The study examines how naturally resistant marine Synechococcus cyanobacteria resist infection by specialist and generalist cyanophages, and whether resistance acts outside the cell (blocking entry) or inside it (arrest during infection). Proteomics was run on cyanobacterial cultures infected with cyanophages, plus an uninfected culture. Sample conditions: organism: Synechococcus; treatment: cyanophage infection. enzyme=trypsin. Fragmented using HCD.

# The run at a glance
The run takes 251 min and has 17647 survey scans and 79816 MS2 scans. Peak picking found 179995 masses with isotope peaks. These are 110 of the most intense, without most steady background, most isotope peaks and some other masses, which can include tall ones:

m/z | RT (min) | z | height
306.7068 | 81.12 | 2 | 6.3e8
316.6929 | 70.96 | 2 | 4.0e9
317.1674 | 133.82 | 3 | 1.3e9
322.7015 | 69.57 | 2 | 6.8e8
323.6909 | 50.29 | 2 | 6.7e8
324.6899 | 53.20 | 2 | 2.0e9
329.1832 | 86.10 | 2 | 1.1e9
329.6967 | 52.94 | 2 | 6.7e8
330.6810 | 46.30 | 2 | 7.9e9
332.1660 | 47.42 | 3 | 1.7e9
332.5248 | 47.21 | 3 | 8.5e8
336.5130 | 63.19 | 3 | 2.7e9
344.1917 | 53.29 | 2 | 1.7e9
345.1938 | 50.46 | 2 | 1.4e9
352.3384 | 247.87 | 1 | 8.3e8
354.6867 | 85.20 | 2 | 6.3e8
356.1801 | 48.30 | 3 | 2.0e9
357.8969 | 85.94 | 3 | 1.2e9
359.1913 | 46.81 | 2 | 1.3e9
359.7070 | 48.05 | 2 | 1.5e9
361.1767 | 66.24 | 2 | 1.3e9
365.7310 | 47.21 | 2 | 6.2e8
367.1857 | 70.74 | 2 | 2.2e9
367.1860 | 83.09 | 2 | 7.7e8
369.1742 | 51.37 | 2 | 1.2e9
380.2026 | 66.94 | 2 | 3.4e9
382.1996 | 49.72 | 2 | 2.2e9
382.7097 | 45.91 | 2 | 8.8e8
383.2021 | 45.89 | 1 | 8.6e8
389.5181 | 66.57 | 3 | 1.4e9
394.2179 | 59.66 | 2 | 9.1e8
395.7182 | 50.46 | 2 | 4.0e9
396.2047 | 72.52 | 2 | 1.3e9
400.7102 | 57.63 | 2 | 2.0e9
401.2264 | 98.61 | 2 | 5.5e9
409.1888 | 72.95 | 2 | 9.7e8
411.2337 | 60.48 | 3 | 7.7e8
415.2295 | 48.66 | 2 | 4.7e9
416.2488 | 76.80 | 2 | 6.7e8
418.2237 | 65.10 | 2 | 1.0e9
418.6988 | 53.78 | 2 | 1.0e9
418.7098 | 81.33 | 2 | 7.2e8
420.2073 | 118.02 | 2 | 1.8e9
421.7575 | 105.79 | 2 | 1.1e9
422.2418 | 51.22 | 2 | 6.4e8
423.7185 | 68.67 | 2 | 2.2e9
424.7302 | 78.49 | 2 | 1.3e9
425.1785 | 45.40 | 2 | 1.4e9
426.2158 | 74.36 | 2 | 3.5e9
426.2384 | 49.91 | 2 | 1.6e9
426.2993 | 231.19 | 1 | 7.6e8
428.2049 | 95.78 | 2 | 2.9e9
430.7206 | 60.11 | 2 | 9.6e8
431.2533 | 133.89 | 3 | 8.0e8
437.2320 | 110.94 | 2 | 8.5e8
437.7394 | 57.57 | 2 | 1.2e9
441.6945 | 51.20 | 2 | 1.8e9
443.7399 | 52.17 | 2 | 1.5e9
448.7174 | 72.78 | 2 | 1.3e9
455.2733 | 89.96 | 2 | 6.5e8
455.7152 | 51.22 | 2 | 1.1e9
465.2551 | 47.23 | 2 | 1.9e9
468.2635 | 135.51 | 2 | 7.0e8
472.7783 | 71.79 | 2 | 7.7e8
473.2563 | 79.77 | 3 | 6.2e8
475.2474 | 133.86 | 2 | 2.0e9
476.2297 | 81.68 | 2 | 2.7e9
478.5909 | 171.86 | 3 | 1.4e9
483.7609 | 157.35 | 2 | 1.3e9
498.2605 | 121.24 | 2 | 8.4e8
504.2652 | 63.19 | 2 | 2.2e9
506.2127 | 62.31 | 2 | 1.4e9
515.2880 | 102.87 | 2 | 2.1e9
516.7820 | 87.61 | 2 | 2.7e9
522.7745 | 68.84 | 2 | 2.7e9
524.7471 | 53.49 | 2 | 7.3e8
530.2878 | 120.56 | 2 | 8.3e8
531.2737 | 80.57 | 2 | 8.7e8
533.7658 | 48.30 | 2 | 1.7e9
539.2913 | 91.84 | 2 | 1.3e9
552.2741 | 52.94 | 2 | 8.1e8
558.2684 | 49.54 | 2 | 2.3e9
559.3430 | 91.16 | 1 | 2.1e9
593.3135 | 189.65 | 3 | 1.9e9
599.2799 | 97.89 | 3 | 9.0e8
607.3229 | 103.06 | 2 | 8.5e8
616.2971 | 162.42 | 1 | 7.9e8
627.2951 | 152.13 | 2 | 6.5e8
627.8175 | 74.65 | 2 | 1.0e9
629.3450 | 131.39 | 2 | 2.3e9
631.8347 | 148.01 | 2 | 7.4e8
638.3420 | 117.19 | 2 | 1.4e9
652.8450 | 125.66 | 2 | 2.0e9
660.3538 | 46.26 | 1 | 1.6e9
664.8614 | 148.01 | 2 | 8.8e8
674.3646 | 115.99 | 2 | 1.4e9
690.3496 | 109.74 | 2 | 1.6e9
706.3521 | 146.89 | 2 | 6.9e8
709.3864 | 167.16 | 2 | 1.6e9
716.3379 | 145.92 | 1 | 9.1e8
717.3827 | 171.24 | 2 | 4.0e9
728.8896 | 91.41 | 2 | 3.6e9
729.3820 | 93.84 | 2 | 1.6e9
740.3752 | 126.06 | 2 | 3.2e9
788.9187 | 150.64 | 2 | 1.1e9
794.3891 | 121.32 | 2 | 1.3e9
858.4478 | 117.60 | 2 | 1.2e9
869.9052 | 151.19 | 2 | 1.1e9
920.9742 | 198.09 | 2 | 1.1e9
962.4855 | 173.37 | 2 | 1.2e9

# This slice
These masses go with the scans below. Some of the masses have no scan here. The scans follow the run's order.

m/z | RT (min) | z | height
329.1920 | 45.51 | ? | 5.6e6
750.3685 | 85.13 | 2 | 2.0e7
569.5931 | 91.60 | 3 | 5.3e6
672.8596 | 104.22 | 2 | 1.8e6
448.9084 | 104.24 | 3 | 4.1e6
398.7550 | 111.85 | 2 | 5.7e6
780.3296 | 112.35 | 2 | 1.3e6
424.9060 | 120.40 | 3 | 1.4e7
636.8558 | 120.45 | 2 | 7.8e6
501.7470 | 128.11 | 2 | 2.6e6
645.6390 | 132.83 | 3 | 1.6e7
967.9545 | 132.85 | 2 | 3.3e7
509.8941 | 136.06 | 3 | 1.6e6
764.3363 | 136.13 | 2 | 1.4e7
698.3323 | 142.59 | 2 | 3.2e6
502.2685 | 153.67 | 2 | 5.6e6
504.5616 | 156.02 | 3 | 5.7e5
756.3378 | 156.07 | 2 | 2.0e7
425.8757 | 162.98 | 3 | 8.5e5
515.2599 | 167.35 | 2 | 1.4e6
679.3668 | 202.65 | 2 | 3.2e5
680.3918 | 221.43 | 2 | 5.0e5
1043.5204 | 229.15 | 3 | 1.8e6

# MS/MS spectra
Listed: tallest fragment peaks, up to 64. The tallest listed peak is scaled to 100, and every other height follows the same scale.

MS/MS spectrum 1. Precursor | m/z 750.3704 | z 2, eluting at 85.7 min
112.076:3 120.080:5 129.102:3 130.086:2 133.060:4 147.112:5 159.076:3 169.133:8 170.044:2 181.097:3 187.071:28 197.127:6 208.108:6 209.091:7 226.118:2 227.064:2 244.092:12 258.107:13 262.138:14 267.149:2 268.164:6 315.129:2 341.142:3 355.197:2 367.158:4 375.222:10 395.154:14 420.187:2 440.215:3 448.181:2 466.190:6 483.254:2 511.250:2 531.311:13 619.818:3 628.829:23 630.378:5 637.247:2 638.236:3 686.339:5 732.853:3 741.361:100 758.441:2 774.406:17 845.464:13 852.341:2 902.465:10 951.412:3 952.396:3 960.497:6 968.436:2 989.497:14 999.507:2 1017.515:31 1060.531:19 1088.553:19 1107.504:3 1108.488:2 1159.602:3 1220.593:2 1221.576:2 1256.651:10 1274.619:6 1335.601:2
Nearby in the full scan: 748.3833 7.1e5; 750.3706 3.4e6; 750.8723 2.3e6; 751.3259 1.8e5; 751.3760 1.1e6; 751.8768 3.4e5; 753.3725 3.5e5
Assignments:
- 774.406: y7
- 902.465: y9 +GA
- 989.497: y10 +S
- 1060.531: y11 +A
- 1159.602: y12 +V
- 1256.651: y13 +P
- 628.829: y13++
- 244.092: b2 +DQ
- 341.142: b3 +P
- 440.215: b4 +V
- 511.250: b5 +A
- 619.818: y13-H2O++
- 227.064: b2-NH3
- 483.254: a5
- 741.361: parent-H2O++
- 159.076: internal AS
- 169.133: internal PV-CO
- 197.127: internal PV
- 226.118: internal QP
- 268.164: internal PVA
- 355.197: internal PVAS
Best match: DQPVASGAPNSSITR
Certainty: 90%
Not ruled out: n/a

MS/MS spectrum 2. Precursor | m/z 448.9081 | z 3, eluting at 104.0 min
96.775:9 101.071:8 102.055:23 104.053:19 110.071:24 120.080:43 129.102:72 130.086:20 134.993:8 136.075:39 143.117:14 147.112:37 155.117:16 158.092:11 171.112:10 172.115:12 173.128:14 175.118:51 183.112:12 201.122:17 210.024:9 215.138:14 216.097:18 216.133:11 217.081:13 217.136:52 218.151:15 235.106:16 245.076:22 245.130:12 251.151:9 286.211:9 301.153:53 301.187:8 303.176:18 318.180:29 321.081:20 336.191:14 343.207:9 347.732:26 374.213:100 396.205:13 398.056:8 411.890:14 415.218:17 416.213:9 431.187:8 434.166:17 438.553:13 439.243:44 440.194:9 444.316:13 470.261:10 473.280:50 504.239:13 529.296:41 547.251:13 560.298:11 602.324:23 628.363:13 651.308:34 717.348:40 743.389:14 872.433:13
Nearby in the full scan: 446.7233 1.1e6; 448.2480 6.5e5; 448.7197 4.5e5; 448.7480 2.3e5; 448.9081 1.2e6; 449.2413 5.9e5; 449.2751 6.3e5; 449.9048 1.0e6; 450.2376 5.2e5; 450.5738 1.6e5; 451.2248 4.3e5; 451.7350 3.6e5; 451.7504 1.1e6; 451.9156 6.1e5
Assignments:
- 175.118: y1 +R
- 303.176: y2 +Q
- 374.213: y3 +A
- 473.280: y4 +V
- 602.324: y5 +E
- 717.348: y6 +D
- 216.133: b2 +SK
- 416.213: b4 +EA
- 529.296: b5 +L
- 628.363: b6 +V
- 743.389: b7 +D
- 872.433: b8 +E
- 158.092: y1-NH3
- 101.071: imm(Q)
- 102.055: imm(E)
Best match: SKEALVDEVAQR
Certainty: 98%
Not ruled out: n/a

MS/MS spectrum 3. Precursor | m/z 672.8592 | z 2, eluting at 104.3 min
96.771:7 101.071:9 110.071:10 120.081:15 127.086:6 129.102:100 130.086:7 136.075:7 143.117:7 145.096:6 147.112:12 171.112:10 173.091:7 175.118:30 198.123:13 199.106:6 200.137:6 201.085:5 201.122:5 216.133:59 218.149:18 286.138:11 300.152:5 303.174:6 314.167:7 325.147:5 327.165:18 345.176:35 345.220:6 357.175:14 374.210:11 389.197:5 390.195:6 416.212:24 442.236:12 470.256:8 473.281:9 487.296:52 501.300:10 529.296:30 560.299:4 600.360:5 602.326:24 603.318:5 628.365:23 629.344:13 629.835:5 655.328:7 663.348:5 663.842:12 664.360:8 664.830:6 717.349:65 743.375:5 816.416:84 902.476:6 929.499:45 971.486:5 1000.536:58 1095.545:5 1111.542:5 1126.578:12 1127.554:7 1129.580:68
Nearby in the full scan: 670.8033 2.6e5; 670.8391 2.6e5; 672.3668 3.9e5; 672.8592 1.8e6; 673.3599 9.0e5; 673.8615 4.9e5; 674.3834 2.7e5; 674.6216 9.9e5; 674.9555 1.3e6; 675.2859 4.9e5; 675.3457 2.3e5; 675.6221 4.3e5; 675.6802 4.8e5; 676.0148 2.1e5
The same neutral mass as scan 2, in a different charge state and at about the same time. The peaks in common include scan 2's b5, b6, y1, y2, y3, y4, y5 and y6.
Assignments:
- 175.118: y1 +R
- 303.174: y2 +Q
- 374.210: y3 +A
- 473.281: y4 +V
- 602.326: y5 +E
- 717.349: y6 +D
- 816.416: y7 +V
- 929.499: y8 +L
- 1000.536: y9 +A
- 1129.580: y10 +E
- 629.344: y11++ +K
- 216.133: b2 +SK
- 345.176: b3 +E
- 416.212: b4 +A
- 529.296: b5 +L
- 628.365: b6 +V
- 198.123: b2-H2O
- 199.106: b2-NH3
- 327.165: b3-H2O
- 501.300: a5
- 143.117: internal VA-CO
- 171.112: internal VA
- 173.091: internal EA-CO
- 201.085: internal EA
- 300.152: internal EVA
- 314.167: internal EAL
- 101.071: imm(Q)
Best match: SKEALVDEVAQR
Certainty: 99%
Not ruled out: n/a

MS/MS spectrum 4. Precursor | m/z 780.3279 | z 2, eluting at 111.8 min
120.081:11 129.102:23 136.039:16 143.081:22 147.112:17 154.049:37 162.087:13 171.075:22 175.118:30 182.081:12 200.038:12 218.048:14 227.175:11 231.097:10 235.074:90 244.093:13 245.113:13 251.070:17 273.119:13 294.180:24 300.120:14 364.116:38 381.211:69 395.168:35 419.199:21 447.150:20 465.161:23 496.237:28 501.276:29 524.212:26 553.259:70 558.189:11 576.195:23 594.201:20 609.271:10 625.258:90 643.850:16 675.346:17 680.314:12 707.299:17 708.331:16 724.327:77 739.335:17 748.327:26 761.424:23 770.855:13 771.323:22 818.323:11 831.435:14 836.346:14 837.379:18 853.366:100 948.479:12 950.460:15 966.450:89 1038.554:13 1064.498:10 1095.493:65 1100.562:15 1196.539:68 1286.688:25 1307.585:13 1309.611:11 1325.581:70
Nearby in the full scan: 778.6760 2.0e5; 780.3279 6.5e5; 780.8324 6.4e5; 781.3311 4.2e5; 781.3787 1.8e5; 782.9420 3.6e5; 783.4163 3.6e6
Assignments:
- 175.118: y1 +R
- 395.168: y3 +GM[+31.9898]
- 524.212: y4 +E
- 625.258: y5 +T
- 724.327: y6 +V
- 853.366: y7 +E
- 966.450: y8 +L
- 1095.493: y9 +E
- 1196.539: y10 +T
- 1325.581: y11 +E
- 235.074: b2 +SM[+15.9949]
- 364.116: b3 +E
- 465.161: b4 +T
- 594.201: b5 +E
- 171.075: b2-CH4SO
- 300.120: b3-CH4SO
- 447.150: b4-H2O
- 576.195: b5-H2O
- 818.323: b7-H2O
- 748.327: parent-CH4SO++
- 771.323: parent-H2O++
- 231.097: internal ET
Best match: SM[+15.9949]ETELEVTEGM[+31.9898]R
Certainty: 90%
Not ruled out: n/a

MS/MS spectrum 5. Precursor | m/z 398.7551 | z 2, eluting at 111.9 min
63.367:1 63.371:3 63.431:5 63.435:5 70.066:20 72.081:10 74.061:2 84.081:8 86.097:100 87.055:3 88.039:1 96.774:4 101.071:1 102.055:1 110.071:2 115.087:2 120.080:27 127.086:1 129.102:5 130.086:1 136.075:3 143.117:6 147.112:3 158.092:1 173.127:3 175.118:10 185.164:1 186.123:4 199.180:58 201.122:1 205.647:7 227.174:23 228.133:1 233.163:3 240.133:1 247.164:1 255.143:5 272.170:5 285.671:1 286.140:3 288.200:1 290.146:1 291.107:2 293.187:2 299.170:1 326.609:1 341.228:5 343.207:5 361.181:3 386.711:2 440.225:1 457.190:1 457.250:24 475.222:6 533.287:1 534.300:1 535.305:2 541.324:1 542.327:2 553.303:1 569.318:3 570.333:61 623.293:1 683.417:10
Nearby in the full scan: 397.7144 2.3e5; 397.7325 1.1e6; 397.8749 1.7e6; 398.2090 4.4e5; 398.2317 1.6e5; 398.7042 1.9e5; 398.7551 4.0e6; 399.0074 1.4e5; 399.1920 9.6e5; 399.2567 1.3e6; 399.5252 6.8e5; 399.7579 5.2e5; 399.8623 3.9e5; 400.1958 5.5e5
Assignments:
- 175.118: y1 +R
- 272.170: y2 +P
- 343.207: y3 +A
- 457.250: y4 +N
- 570.333: y5 +L
- 285.671: y5++
- 683.417: y6 +L
- 227.174: b2 +LL
- 158.092: y1-NH3
- 255.143: y2-NH3
- 440.225: y4-NH3
- 553.303: y5-NH3
- 199.180: a2
- 228.133: internal LN
- 299.170: internal LNA
- 70.066: imm(P)
- 86.097: imm(L/I)
- 87.055: imm(N)
Best match: LLLNAPR
Certainty: 99%
Not ruled out: n/a
Likely interfering peptide: LRAPMFNADR, charge 3, m/z 397.54; its peaks: y2 290.146, b3 341.228, y3 361.181, y4 475.222, b5 569.318

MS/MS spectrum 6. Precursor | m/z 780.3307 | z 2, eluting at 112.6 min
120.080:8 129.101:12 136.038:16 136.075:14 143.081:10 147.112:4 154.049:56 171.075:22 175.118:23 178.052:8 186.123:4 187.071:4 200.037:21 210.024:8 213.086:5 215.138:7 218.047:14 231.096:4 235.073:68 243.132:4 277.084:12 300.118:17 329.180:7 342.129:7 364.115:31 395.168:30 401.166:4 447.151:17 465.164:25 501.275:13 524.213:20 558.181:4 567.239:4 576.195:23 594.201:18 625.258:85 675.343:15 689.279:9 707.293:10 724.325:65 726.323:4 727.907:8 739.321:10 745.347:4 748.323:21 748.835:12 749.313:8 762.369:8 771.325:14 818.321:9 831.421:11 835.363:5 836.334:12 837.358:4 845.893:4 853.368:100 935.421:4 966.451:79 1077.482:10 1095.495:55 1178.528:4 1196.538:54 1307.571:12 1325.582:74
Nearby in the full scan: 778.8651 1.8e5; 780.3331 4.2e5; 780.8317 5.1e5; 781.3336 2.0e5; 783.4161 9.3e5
Same precursor as scan 4. Shared peaks include that scan's y4, y5, y6, y7, y8, y9, y10 and y11.
Assignments:
- 175.118: y1 +R
- 395.168: y3 +GM[+31.9898]
- 524.213: y4 +E
- 625.258: y5 +T
- 724.325: y6 +V
- 853.368: y7 +E
- 966.451: y8 +L
- 1095.495: y9 +E
- 1196.538: y10 +T
- 1325.582: y11 +E
- 235.073: b2 +SM[+15.9949]
- 364.115: b3 +E
- 465.164: b4 +T
- 594.201: b5 +E
- 707.293: b6 +L
- 836.334: b7 +E
- 835.363: y7-H2O
- 1077.482: y9-H2O
- 1178.528: y10-H2O
- 1307.571: y11-H2O
- 171.075: b2-CH4SO
- 300.118: b3-CH4SO
- 401.166: b4-CH4SO
- 447.151: b4-H2O
- 576.195: b5-H2O
- 689.279: b6-H2O
- 818.321: b7-H2O
- 771.325: parent-H2O++
- 187.071: internal EG
- 213.086: internal ET-H2O
- 215.138: internal EL-CO
- 231.096: internal ET
- 243.132: internal EL
- 277.084: internal M[+15.9949]E
Best match: SM[+15.9949]ETELEVTEGM[+31.9898]R
Certainty: 90%
Not ruled out: n/a

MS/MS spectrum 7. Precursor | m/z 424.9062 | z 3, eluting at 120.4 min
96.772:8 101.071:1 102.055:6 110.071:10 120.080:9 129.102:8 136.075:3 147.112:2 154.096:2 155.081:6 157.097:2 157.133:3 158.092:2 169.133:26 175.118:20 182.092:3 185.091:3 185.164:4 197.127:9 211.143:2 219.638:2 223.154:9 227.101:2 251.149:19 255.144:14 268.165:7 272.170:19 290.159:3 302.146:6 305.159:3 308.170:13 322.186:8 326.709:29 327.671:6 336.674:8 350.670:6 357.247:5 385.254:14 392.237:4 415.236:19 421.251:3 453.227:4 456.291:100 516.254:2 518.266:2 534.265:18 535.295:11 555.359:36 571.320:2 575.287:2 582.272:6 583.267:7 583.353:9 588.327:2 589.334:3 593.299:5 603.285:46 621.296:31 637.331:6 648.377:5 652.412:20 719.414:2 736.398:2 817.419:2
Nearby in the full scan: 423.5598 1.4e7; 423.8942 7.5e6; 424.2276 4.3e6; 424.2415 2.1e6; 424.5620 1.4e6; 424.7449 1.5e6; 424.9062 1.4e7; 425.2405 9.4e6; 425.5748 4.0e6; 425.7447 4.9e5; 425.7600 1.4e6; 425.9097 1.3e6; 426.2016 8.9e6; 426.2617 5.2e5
Assignments:
- 175.118: y1 +R
- 272.170: y2 +P
- 385.254: y3 +I
- 456.291: y4 +A
- 555.359: y5 +V
- 652.412: y6 +P
- 326.709: y6++
- 251.149: b2 +HL
- 308.170: b3 +G
- 534.265: b5 +PE
- 621.296: b6 +S
- 817.419: b8 +PV
- 158.092: y1-NH3
- 255.144: y2-NH3
- 290.159: b3-H2O
- 516.254: b5-H2O
- 603.285: b6-H2O
- 302.146: b6-H2O++
- 350.670: b7-H2O++
- 223.154: a2
- 593.299: a6
- 155.081: internal GP
- 157.097: internal SP-CO
- 169.133: internal PV-CO
- 185.091: internal SP
- 197.127: internal PV
- 211.143: internal IP
- 227.101: internal PE
- 268.165: internal LGP
- 102.055: imm(E)
- 110.071: imm(H)
Best match: HLGPESPVAIPR
Certainty: 99%
Not ruled out: n/a

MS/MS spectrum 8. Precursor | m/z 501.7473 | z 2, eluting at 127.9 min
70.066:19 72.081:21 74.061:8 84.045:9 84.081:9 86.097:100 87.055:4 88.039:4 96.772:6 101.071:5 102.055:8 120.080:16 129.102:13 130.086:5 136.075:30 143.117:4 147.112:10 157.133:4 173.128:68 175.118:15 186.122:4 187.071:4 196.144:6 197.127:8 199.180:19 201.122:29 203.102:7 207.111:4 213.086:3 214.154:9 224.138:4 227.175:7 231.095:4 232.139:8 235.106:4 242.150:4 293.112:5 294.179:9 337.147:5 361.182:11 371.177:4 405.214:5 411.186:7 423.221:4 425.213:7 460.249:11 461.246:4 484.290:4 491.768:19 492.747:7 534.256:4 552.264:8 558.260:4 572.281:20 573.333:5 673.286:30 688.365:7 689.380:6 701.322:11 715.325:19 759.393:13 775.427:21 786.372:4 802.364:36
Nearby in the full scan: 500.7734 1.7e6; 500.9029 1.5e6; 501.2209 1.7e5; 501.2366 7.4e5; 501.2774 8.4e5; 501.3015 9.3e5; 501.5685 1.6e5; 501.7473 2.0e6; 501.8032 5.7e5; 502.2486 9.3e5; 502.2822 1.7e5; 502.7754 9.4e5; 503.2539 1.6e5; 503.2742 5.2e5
Assignments:
- 175.118: y1 +R
- 425.213: y3 +SY
- 572.281: y4 +F
- 701.322: y5 +E
- 802.364: y6 +T
- 201.122: b2 +SL
- 173.128: a2
- 203.102: internal TE-CO
- 207.111: internal FS-CO
- 213.086: internal TE-H2O
- 231.095: internal TE
- 235.106: internal FS
- 74.061: imm(T)
- 84.045: imm(E-H2O)
- 86.097: imm(L/I)
- 102.055: imm(E)
- 120.080: imm(F)
- 136.075: imm(Y)
Best match: SLTEFSYR
Certainty: 99%
Not ruled out: n/a
Likely interfering peptide: TREGNDLYEEFK, charge 3, m/z 500.90; its peaks: y1 147.112, y2 294.179, y3 423.221, y4 552.264, b5 558.260, b6 673.286, y5 715.325, b7 786.372

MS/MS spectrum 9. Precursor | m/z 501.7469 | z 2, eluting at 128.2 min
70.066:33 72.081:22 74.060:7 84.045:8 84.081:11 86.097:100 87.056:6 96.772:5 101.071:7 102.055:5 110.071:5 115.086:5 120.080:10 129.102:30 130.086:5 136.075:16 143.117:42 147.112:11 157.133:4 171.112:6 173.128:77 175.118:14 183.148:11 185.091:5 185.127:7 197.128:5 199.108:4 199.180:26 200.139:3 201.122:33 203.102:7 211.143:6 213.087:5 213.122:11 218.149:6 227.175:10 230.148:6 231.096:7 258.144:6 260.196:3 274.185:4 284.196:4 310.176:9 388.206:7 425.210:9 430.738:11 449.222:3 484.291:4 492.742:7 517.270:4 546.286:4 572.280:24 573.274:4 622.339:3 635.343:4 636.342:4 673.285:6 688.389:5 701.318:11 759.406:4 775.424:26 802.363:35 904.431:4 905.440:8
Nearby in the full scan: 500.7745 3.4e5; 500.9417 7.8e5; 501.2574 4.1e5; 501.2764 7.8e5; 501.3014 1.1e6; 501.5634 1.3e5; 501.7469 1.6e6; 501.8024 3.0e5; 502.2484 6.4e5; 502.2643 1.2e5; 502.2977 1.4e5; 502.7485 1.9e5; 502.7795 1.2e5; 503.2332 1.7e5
The same precursor as scan 8 and at about the same time. The peaks in common include that scan's b2, y1, y3, y4, y5 and y6.
Assignments:
- 175.118: y1 +R
- 425.210: y3 +SY
- 572.280: y4 +F
- 701.318: y5 +E
- 802.363: y6 +T
- 201.122: b2 +SL
- 449.222: y7-H2O++
- 173.128: a2
- 492.742: parent-H2O++
- 203.102: internal TE-CO
- 213.087: internal TE-H2O
- 231.096: internal TE
- 74.060: imm(T)
- 84.045: imm(E-H2O)
- 86.097: imm(L/I)
- 102.055: imm(E)
- 120.080: imm(F)
- 136.075: imm(Y)
Best match: SLTEFSYR
Certainty: 99%
Not ruled out: n/a

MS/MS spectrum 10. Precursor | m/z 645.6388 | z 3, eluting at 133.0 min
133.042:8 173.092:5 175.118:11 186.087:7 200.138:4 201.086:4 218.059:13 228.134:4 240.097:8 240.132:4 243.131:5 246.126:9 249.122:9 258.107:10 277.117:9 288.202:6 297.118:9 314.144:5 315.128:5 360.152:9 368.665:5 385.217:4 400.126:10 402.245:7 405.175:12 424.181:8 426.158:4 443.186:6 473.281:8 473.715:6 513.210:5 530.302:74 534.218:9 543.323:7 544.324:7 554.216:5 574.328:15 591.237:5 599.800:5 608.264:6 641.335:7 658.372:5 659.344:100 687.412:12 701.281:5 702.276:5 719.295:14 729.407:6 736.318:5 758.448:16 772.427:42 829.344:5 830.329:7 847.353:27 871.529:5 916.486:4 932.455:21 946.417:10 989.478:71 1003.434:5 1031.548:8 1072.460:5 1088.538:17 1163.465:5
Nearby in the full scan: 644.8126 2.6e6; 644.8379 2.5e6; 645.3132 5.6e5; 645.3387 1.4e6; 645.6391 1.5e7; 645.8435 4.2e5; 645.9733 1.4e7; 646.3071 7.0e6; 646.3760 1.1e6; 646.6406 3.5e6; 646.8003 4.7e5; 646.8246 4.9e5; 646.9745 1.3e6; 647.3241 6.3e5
Assignments:
- 175.118: y1 +R
- 288.202: y2 +L
- 402.245: y3 +N
- 473.281: y4 +A
- 530.302: y5 +G
- 659.344: y6 +E
- 772.427: y7 +I
- 932.455: y8 +C[+57.0215]
- 989.478: y9 +G
- 1088.538: y10 +V
- 277.117: b2 +FE
- 405.175: b3 +Q
- 534.218: b4 +E
- 591.237: b5 +G
- 719.295: b6 +Q
- 847.353: b7 +Q
- 946.417: b8 +V
- 1003.434: b9 +G
- 1163.465: b10 +C[+57.0215]
- 385.217: y3-NH3
- 641.335: y6-H2O
- 599.800: y11-H2O++
- 701.281: b6-H2O
- 702.276: b6-NH3
- 829.344: b7-H2O
- 830.329: b7-NH3
- 249.122: a2
- 186.087: internal GQ
- 200.138: internal QV-CO
- 218.059: internal GC[+57.0215]
- 228.134: internal QV
- 240.097: internal EQ-H2O
- 243.131: internal IE
- 258.107: internal EQ
- 297.118: internal QEG-H2O
- 314.144: internal GQQ
- 315.128: internal QEG
- 443.186: internal QEGQ
- 133.042: imm(C(cam))
Best match: FEQEGQQVGC[+57.0215]IEGANLR
Certainty: 99%
Not ruled out: n/a

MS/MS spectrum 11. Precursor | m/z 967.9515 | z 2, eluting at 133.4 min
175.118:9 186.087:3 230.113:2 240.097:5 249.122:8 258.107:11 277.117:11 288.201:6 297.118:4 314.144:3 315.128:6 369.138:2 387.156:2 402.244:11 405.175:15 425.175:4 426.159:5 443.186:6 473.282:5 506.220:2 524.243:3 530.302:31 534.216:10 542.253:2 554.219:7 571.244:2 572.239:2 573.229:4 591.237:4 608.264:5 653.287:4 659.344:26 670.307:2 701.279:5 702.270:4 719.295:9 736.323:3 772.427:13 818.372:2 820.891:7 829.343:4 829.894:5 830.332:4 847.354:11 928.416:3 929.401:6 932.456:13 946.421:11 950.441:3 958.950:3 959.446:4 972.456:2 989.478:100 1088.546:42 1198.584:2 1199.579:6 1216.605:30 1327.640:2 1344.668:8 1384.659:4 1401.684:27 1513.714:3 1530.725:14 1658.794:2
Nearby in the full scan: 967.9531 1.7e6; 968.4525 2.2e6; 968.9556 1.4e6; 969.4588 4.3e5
Same neutral mass as scan 10, at another charge and at about the same time. Recurring here: that scan's y3, y4, y5, y6, y7, y8, y9 and y10.
Assignments:
- 175.118: y1 +R
- 288.201: y2 +L
- 402.244: y3 +N
- 473.282: y4 +A
- 530.302: y5 +G
- 659.344: y6 +E
- 772.427: y7 +I
- 932.456: y8 +C[+57.0215]
- 989.478: y9 +G
- 1088.546: y10 +V
- 1216.605: y11 +Q
- 1344.668: y12 +Q
- 1401.684: y13 +G
- 1530.725: y14 +E
- 1658.794: y15 +Q
- 829.894: y15++
- 277.117: b2 +FE
- 405.175: b3 +Q
- 534.216: b4 +E
- 591.237: b5 +G
- 719.295: b6 +Q
- 847.354: b7 +Q
- 946.421: b8 +V
- 972.456: y9-NH3
- 1198.584: y11-H2O
- 1199.579: y11-NH3
- 1327.640: y12-NH3
- 1384.659: y13-NH3
- 820.891: y15-H2O++
- 573.229: b5-H2O
- 701.279: b6-H2O
- 702.270: b6-NH3
- 829.343: b7-H2O
- 830.332: b7-NH3
- 928.416: b8-H2O
- 929.401: b8-NH3
- 249.122: a2
- 506.220: a4
- 958.950: parent-H2O++
- 959.446: parent-NH3++
- 186.087: internal GQ
- 230.113: internal EQ-CO
- 240.097: internal EQ-H2O
- 258.107: internal EQ
- 297.118: internal QEG-H2O
- 314.144: internal GQQ
- 315.128: internal QEG
- 443.186: internal QEGQ
Best match: FEQEGQQVGC[+57.0215]IEGANLR
Certainty: 99%
Not ruled out: n/a

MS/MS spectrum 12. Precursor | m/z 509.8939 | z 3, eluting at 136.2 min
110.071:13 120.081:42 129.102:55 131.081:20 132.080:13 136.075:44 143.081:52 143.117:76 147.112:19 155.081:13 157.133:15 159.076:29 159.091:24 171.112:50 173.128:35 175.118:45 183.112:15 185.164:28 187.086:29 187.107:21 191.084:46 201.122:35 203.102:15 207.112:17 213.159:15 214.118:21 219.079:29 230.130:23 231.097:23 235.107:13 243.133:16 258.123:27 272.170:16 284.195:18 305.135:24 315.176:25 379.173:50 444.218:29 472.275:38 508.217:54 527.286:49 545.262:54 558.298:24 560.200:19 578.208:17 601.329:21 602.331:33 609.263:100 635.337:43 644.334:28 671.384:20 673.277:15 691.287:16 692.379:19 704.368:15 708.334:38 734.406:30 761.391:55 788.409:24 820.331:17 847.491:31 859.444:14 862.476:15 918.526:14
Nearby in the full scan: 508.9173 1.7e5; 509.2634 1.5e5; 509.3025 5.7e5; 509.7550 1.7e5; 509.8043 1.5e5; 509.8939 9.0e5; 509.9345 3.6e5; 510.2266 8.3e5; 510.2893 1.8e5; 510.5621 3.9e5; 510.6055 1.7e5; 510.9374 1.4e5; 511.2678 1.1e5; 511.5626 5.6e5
Assignments:
- 175.118: y1 +R
- 379.173: y3 +GM[+15.9949]
- 508.217: y4 +E
- 609.263: y5 +T
- 305.135: y5++
- 708.334: y6 +V
- 219.079: b2 +SM
- 578.208: b5 +ETE
- 691.287: b6 +L
- 820.331: b7 +E
- 315.176: y3-CH4SO
- 444.218: y4-CH4SO
- 545.262: y5-CH4SO
- 644.334: y6-CH4SO
- 560.200: b5-H2O
- 673.277: b6-H2O
- 191.084: a2
Best match: SMETELEVTEGM[+15.9949]R
Certainty: 99%
Not ruled out: n/a

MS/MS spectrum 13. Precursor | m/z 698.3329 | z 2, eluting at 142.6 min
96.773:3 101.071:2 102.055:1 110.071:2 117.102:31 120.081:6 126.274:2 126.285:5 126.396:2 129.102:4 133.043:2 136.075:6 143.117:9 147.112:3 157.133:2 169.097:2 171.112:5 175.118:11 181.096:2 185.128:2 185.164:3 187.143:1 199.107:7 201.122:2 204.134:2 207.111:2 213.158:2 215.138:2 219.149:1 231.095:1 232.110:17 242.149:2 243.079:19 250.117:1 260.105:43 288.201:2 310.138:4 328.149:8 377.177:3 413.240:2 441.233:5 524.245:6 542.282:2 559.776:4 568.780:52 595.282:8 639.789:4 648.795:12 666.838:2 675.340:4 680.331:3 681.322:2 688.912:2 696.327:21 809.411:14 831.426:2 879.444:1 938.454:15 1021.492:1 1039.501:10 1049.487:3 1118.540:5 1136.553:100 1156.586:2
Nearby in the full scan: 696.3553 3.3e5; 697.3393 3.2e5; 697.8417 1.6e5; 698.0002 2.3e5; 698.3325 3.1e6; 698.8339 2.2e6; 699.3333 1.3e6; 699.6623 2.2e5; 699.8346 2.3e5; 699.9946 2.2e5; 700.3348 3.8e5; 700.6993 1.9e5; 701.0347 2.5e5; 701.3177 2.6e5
Assignments:
- 175.118: y1 +R
- 377.177: y3 +SD
- 524.245: y4 +F
- 595.282: y5 +A
- 696.327: y6 +T
- 809.411: y7 +I
- 938.454: y8 +E
- 1039.501: y9 +T
- 1136.553: y10 +P
- 568.780: y10++
- 648.795: y11++ +C[+57.0215]
- 260.105: b2 +VC[+57.0215]
- 1021.492: y9-H2O
- 1118.540: y10-H2O
- 559.776: y10-H2O++
- 639.789: y11-H2O++
- 232.110: a2
- 171.112: internal PT-CO
- 181.096: internal PT-H2O
- 187.143: internal IT-CO
- 199.107: internal PT
- 215.138: internal IT
- 231.095: internal TE
- 310.138: internal PTE-H2O
- 328.149: internal PTE
- 441.233: internal PTEI
- 542.282: internal PTEIT
- 102.055: imm(E)
- 120.081: imm(F)
- 133.043: imm(C(cam))
Best match: VC[+57.0215]PTEITAFSDR
Certainty: 99%
Not ruled out: n/a

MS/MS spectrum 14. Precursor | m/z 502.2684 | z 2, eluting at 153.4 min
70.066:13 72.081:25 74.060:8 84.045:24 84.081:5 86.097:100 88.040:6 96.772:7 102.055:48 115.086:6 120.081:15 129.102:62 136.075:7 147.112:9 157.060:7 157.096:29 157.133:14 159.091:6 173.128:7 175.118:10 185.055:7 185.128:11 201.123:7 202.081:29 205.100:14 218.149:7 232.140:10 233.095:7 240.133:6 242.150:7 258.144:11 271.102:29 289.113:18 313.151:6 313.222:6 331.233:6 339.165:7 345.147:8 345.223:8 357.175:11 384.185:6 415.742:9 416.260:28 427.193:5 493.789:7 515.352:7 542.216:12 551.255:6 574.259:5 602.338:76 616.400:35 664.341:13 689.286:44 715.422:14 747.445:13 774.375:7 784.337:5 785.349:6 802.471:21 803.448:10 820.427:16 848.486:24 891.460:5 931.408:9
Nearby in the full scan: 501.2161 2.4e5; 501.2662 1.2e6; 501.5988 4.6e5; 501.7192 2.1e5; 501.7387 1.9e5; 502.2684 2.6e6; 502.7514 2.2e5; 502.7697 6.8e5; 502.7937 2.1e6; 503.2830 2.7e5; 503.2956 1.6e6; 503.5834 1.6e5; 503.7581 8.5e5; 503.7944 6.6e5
Assignments:
- 175.118: y1 +R
- 232.140: y2 +G
- 345.223: y3 +L
- 416.260: y4 +A
- 602.338: y5 +W
- 715.422: y6 +I
- 202.081: b2 +SN
- 289.113: b3 +S
- 185.055: b2-NH3
- 271.102: b3-H2O
- 384.185: b4-H2O
- 242.150: internal ALG
- 86.097: imm(L/I)
- 159.091: imm(W)
Best match: SNSIWALGR
Certainty: 99%
Not ruled out: n/a
Likely interfering peptide: GVTMTALLAK, charge 2, m/z 502.79; its peaks: y1 147.112, b2 157.096, y2 218.149, b3 258.144, y3 331.233, y5 515.352, y6 616.400, y7 747.445, y8 848.486

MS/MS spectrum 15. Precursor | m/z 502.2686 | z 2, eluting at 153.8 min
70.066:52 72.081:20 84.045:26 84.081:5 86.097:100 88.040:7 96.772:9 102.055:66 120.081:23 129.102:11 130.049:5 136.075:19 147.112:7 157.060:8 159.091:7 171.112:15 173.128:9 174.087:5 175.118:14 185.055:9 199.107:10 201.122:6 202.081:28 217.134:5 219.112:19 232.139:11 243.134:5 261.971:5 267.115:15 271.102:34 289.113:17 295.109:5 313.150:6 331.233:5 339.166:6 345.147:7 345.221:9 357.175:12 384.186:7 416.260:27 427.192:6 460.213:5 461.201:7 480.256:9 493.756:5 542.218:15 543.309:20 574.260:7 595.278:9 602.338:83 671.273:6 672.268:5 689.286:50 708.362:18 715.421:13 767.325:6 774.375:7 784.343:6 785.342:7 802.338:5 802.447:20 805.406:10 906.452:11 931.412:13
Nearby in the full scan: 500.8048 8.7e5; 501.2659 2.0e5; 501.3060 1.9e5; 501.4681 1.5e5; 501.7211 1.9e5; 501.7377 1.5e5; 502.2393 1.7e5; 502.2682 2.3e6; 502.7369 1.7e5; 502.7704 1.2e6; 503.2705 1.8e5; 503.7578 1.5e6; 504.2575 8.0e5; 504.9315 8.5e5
Same precursor as scan 14 and at about the same time. The peaks in common include scan 14's b2, b3, y1, y2, y3, y4, y5 and y6.
Assignments:
- 175.118: y1 +R
- 232.139: y2 +G
- 345.221: y3 +L
- 416.260: y4 +A
- 602.338: y5 +W
- 715.421: y6 +I
- 802.447: y7 +S
- 202.081: b2 +SN
- 289.113: b3 +S
- 185.055: b2-NH3
- 271.102: b3-H2O
- 384.186: b4-H2O
- 174.087: a2
- 493.756: parent-NH3++
- 86.097: imm(L/I)
- 159.091: imm(W)
Best match: SNSIWALGR
Certainty: 99%
Not ruled out: n/a

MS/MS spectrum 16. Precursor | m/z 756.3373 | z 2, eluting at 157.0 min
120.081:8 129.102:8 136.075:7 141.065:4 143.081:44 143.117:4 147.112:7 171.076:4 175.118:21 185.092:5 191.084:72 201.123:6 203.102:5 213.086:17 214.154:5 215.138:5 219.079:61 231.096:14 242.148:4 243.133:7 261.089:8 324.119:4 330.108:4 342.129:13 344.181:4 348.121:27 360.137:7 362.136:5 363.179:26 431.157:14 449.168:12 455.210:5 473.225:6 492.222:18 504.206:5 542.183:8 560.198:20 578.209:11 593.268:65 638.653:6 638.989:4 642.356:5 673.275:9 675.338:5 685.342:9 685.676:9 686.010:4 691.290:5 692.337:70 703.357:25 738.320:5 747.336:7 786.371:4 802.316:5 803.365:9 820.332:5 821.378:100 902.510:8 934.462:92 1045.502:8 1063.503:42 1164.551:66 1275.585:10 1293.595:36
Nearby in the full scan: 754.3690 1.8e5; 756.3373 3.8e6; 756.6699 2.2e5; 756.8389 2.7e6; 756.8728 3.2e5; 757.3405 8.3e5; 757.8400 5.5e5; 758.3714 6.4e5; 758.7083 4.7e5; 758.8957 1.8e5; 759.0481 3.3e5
Compared with scan 12, this peptide measures about 16.00 Da lighter. Shared peaks include that scan's b2, b5, b6, b7 and y1. Moved by the same mass: scan 12's y3 to 363.179, y4 to 492.222, y5 to 593.268, y6 to 692.337.
Assignments:
- 175.118: y1 +R
- 363.179: y3 +GM
- 492.222: y4 +E
- 593.268: y5 +T
- 692.337: y6 +V
- 821.378: y7 +E
- 934.462: y8 +L
- 1063.503: y9 +E
- 1164.551: y10 +T
- 1293.595: y11 +E
- 219.079: b2 +SM
- 348.121: b3 +E
- 449.168: b4 +T
- 578.209: b5 +E
- 691.290: b6 +L
- 820.332: b7 +E
- 803.365: y7-H2O
- 1045.502: y9-H2O
- 1275.585: y11-H2O
- 330.108: b3-H2O
- 431.157: b4-H2O
- 560.198: b5-H2O
- 191.084: a2
- 747.336: parent-H2O++
- 201.123: internal VT
- 203.102: internal ET-CO
- 213.086: internal ET-H2O
- 215.138: internal EL-CO
- 231.096: internal ET
- 243.133: internal EL
- 261.089: internal ME
- 342.129: internal ETE-H2O
- 344.181: internal TEL
- 360.137: internal ETE
- 362.136: internal MET
- 473.225: internal ETEL
Best match: SMETELEVTEGMR
Certainty: 99%
Not ruled out: n/a

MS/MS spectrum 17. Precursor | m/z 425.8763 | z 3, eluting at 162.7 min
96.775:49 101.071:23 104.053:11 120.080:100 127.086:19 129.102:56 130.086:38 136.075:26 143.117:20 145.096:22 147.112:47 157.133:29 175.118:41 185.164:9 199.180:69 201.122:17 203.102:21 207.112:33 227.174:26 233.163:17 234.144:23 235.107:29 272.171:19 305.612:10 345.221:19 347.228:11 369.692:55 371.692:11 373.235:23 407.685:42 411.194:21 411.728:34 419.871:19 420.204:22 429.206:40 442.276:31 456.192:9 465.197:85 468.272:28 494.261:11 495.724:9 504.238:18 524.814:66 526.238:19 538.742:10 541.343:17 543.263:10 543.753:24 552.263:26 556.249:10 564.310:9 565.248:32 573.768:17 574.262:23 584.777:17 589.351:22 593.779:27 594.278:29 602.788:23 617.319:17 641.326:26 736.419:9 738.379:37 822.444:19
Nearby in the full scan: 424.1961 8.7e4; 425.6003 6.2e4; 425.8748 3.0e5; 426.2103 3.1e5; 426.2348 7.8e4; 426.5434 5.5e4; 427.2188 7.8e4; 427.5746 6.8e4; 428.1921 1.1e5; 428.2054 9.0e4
Assignments:
- 147.112: y1 +K
- 234.144: y2 +S
- 347.228: y3 +L
- 495.724: y8++
- 552.263: y9++ +L
- 602.788: y10++ +T
- 129.102: y1-H2O
- 130.086: y1-NH3
- 543.263: y9-H2O++
- 543.753: y9-NH3++
- 593.779: y10-H2O++
- 594.278: y10-NH3++
- 145.096: a2
- 419.871: parent-H2O+++
- 420.204: parent-NH3+++
- 136.075: imm(Y)
Best match: ATLVIYDDLSK with a calcium ion in place of two protons (+37.947 Da); the site is not settled
Certainty: 90%
Not ruled out: n/a

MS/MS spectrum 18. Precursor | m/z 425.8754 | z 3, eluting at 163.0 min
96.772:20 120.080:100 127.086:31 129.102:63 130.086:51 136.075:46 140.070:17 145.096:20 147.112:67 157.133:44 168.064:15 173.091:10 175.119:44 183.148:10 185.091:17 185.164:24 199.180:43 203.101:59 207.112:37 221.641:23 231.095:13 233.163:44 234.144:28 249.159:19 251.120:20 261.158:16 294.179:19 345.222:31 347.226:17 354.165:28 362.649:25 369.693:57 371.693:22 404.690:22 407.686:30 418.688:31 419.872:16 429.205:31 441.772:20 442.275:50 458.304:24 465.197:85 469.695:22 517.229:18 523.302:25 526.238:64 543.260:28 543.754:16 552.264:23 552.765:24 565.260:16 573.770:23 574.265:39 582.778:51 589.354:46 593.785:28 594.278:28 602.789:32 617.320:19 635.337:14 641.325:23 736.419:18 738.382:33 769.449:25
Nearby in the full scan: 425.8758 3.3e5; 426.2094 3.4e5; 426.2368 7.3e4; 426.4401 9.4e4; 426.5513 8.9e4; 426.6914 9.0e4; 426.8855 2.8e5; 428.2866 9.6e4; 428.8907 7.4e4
Same precursor as scan 17 and at about the same time. Recurring here: scan 17's y1, y2, y3, y9++ and y10++.
Assignments:
- 147.112: y1 +K
- 234.144: y2 +S
- 347.226: y3 +L
- 552.264: y9++
- 602.789: y10++ +T
- 173.091: b2 +AT
- 129.102: y1-H2O
- 130.086: y1-NH3
- 543.260: y9-H2O++
- 543.754: y9-NH3++
- 593.785: y10-H2O++
- 594.278: y10-NH3++
- 145.096: a2
- 419.872: parent-H2O+++
- 136.075: imm(Y)
- 552.765: y9++ iso1
Best match: ATLVIYDDLSK + a calcium ion in place of two protons (+37.947 Da) (site open)
Certainty: 90%
Not ruled out: n/a

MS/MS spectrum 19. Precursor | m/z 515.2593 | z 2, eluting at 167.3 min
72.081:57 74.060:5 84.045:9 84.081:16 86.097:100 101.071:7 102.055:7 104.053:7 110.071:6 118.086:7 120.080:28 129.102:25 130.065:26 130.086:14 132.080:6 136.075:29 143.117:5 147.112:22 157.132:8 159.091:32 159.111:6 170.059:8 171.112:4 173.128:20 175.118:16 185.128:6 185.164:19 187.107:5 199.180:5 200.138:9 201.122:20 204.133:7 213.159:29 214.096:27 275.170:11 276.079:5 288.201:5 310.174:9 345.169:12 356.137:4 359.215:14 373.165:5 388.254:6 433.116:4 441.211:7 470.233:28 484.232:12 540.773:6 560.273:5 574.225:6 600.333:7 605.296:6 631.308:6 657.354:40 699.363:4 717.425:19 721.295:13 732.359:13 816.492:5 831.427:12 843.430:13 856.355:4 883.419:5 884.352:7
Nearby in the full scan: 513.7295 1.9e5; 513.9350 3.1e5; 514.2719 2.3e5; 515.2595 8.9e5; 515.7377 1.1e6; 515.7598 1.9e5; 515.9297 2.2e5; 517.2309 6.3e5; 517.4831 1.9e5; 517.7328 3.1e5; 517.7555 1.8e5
Assignments:
- 147.112: y1 +K
- 204.133: y2 +G
- 275.170: y3 +A
- 388.254: y4 +L
- 600.333: y6 +PD
- 657.354: y7 +G
- 843.430: y8 +W
- 373.165: b2 +WW
- 129.102: y1-H2O
- 130.086: y1-NH3
- 187.107: y2-NH3
- 345.169: a2
- 84.081: imm(K-NH3)
- 86.097: imm(L/I)
- 159.091: imm(W)
Best match: WWGPDLAGK
Certainty: 99%
Not ruled out: n/a

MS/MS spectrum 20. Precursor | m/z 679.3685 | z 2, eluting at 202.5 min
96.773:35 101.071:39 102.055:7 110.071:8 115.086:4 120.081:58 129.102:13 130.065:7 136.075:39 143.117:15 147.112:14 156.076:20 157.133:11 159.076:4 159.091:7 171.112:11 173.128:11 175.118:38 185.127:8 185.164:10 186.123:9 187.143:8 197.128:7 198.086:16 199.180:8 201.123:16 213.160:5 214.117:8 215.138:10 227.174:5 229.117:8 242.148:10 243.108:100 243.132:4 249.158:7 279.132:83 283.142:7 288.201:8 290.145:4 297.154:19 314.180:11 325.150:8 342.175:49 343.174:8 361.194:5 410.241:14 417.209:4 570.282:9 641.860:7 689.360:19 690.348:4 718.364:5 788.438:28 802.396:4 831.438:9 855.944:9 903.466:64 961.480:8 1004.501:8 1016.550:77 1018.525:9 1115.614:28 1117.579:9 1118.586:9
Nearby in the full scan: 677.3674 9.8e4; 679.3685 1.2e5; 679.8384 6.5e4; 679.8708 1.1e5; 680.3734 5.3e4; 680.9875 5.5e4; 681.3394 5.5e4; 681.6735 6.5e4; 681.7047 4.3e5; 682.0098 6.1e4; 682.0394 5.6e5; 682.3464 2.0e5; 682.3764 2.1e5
Assignments:
- 175.118: y1 +R
- 361.194: y2 +W
- 689.360: y5 +SQL
- 788.438: y6 +V
- 903.466: y7 +D
- 1016.550: y8 +L
- 1115.614: y9 +V
- 243.108: b2 +[+57.0215]-AN
- 342.175: b3 +V
- 570.282: b5 +LD
- 325.150: b3-NH3
- 101.071: a1
- 314.180: a3
- 185.164: internal VL-CO
- 186.123: internal NV-CO
- 201.123: internal LD-CO
- 213.160: internal VL
- 214.117: internal NV
- 229.117: internal LD
- 242.148: internal QL
- 159.091: imm(W)
Best match: [+57.0215]-ANVLDVSQLWR
Certainty: 35%
Not ruled out: n/a

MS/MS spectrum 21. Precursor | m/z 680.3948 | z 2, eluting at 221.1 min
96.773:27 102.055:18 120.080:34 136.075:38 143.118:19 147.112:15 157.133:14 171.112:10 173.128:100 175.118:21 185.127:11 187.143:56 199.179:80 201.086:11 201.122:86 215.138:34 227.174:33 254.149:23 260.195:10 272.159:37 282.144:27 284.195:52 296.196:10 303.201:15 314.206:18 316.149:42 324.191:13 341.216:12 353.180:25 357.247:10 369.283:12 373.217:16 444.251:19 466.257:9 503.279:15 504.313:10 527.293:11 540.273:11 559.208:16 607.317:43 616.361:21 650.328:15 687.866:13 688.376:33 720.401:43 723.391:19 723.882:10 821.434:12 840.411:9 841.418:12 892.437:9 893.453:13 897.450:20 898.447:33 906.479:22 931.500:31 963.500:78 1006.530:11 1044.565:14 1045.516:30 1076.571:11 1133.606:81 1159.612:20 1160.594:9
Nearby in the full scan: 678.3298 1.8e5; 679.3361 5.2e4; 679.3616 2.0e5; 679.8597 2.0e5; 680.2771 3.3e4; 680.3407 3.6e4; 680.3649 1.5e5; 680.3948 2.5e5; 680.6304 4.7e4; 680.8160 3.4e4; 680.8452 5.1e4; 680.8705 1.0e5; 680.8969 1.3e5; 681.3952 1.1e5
Assignments:
- 175.118: y1 +R
- 373.217: y3 +PT
- 444.251: y4 +A
- 607.317: y5 +Y
- 720.401: y6 +L
- 906.479: y7 +W
- 963.500: y8 +G
- 1133.606: y10 +GL
- 227.174: b2 +LI
- 284.195: b3 +G
- 199.179: a2
- 341.216: internal IGLG
- 136.075: imm(Y)
Best match: LIGLGWLYAPTR
Certainty: 99%
Not ruled out: n/a

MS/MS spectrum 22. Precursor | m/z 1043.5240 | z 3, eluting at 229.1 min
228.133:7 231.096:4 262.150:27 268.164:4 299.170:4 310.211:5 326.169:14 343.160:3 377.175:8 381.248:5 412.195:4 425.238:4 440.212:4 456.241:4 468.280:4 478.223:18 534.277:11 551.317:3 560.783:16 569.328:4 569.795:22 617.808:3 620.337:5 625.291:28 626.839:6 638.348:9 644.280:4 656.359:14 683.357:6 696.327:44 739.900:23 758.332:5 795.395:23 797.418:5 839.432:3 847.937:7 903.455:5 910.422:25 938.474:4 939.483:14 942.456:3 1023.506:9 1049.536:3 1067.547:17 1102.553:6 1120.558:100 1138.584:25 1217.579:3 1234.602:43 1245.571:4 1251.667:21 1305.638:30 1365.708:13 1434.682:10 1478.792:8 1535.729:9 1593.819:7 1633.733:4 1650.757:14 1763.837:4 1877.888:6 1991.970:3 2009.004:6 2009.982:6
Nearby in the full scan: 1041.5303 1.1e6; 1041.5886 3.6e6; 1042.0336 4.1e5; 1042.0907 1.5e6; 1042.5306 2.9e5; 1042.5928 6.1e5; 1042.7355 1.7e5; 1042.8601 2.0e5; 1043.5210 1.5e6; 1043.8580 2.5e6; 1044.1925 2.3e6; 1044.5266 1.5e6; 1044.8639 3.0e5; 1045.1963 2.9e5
Assignments:
- 262.150: y2 +SR
- 377.175: y3 +D
- 478.223: y4 +T
- 625.291: y5 +F
- 696.327: y6 +A
- 795.395: y7 +V
- 910.422: y8 +D
- 1023.506: y9 +L
- 1120.558: y10 +P
- 560.783: y10++
- 1234.602: y11 +N
- 617.808: y11++
- 1305.638: y12 +A
- 1434.682: y13 +E
- 1535.729: y14 +T
- 1650.757: y15 +D
- 1763.837: y16 +L
- 1877.888: y17 +N
- 310.211: b3 +LPV
- 381.248: b4 +A
- 468.280: b5 +S
- 569.328: b6 +T
- 656.359: b7 +S
- 939.483: b9 +PW
- 1067.547: b10 +Q
- 1138.584: b11 +A
- 1251.667: b12 +L
- 1365.708: b13 +N
- 1478.792: b14 +L
- 1593.819: b15 +D
- 2009.004: b19
- 1102.553: y10-H2O
- 1217.579: y11-NH3
- 1633.733: y15-NH3
- 551.317: b6-H2O
- 638.348: b7-H2O
- 1049.536: b10-H2O
- 1991.970: b19-NH3
- 228.133: internal LN
- 231.096: internal TE
- 268.164: internal PVA
- 299.170: internal ALN
- 326.169: internal PLD
- 343.160: internal NLD
- 412.195: internal PWQ
- 425.238: internal PLDV
- 440.212: internal NPLD
- 456.241: internal LNLD
Best match: LPVASTSPWQALNLDTEANPLDVAFTDSR
Certainty: 95%
Not ruled out: n/a

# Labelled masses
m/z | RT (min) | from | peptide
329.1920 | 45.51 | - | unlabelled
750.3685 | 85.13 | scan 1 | DQPVASGAPNSSITR
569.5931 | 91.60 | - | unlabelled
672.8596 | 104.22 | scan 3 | SKEALVDEVAQR
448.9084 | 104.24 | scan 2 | SKEALVDEVAQR
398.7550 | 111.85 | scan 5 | LLLNAPR
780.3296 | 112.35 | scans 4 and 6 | SM[+15.9949]ETELEVTEGM[+31.9898]R
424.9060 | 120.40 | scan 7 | HLGPESPVAIPR
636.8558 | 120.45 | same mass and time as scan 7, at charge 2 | HLGPESPVAIPR
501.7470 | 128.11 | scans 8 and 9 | SLTEFSYR
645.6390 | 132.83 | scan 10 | FEQEGQQVGC[+57.0215]IEGANLR
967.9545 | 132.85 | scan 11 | FEQEGQQVGC[+57.0215]IEGANLR
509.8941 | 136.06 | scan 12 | SMETELEVTEGM[+15.9949]R
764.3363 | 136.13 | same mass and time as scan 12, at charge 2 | SMETELEVTEGM[+15.9949]R
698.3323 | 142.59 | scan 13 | VC[+57.0215]PTEITAFSDR
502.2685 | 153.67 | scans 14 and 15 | SNSIWALGR
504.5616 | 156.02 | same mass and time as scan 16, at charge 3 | SMETELEVTEGMR
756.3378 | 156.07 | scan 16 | SMETELEVTEGMR
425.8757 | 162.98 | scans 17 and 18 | ATLVIYDDLSK plus a calcium ion in place of two protons (+37.947 Da), site not determined
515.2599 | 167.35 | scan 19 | WWGPDLAGK
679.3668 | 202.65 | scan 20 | [+57.0215]-ANVLDVSQLWR (only a guess)
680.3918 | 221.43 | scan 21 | LIGLGWLYAPTR
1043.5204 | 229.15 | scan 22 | LPVASTSPWQALNLDTEANPLDVAFTDSR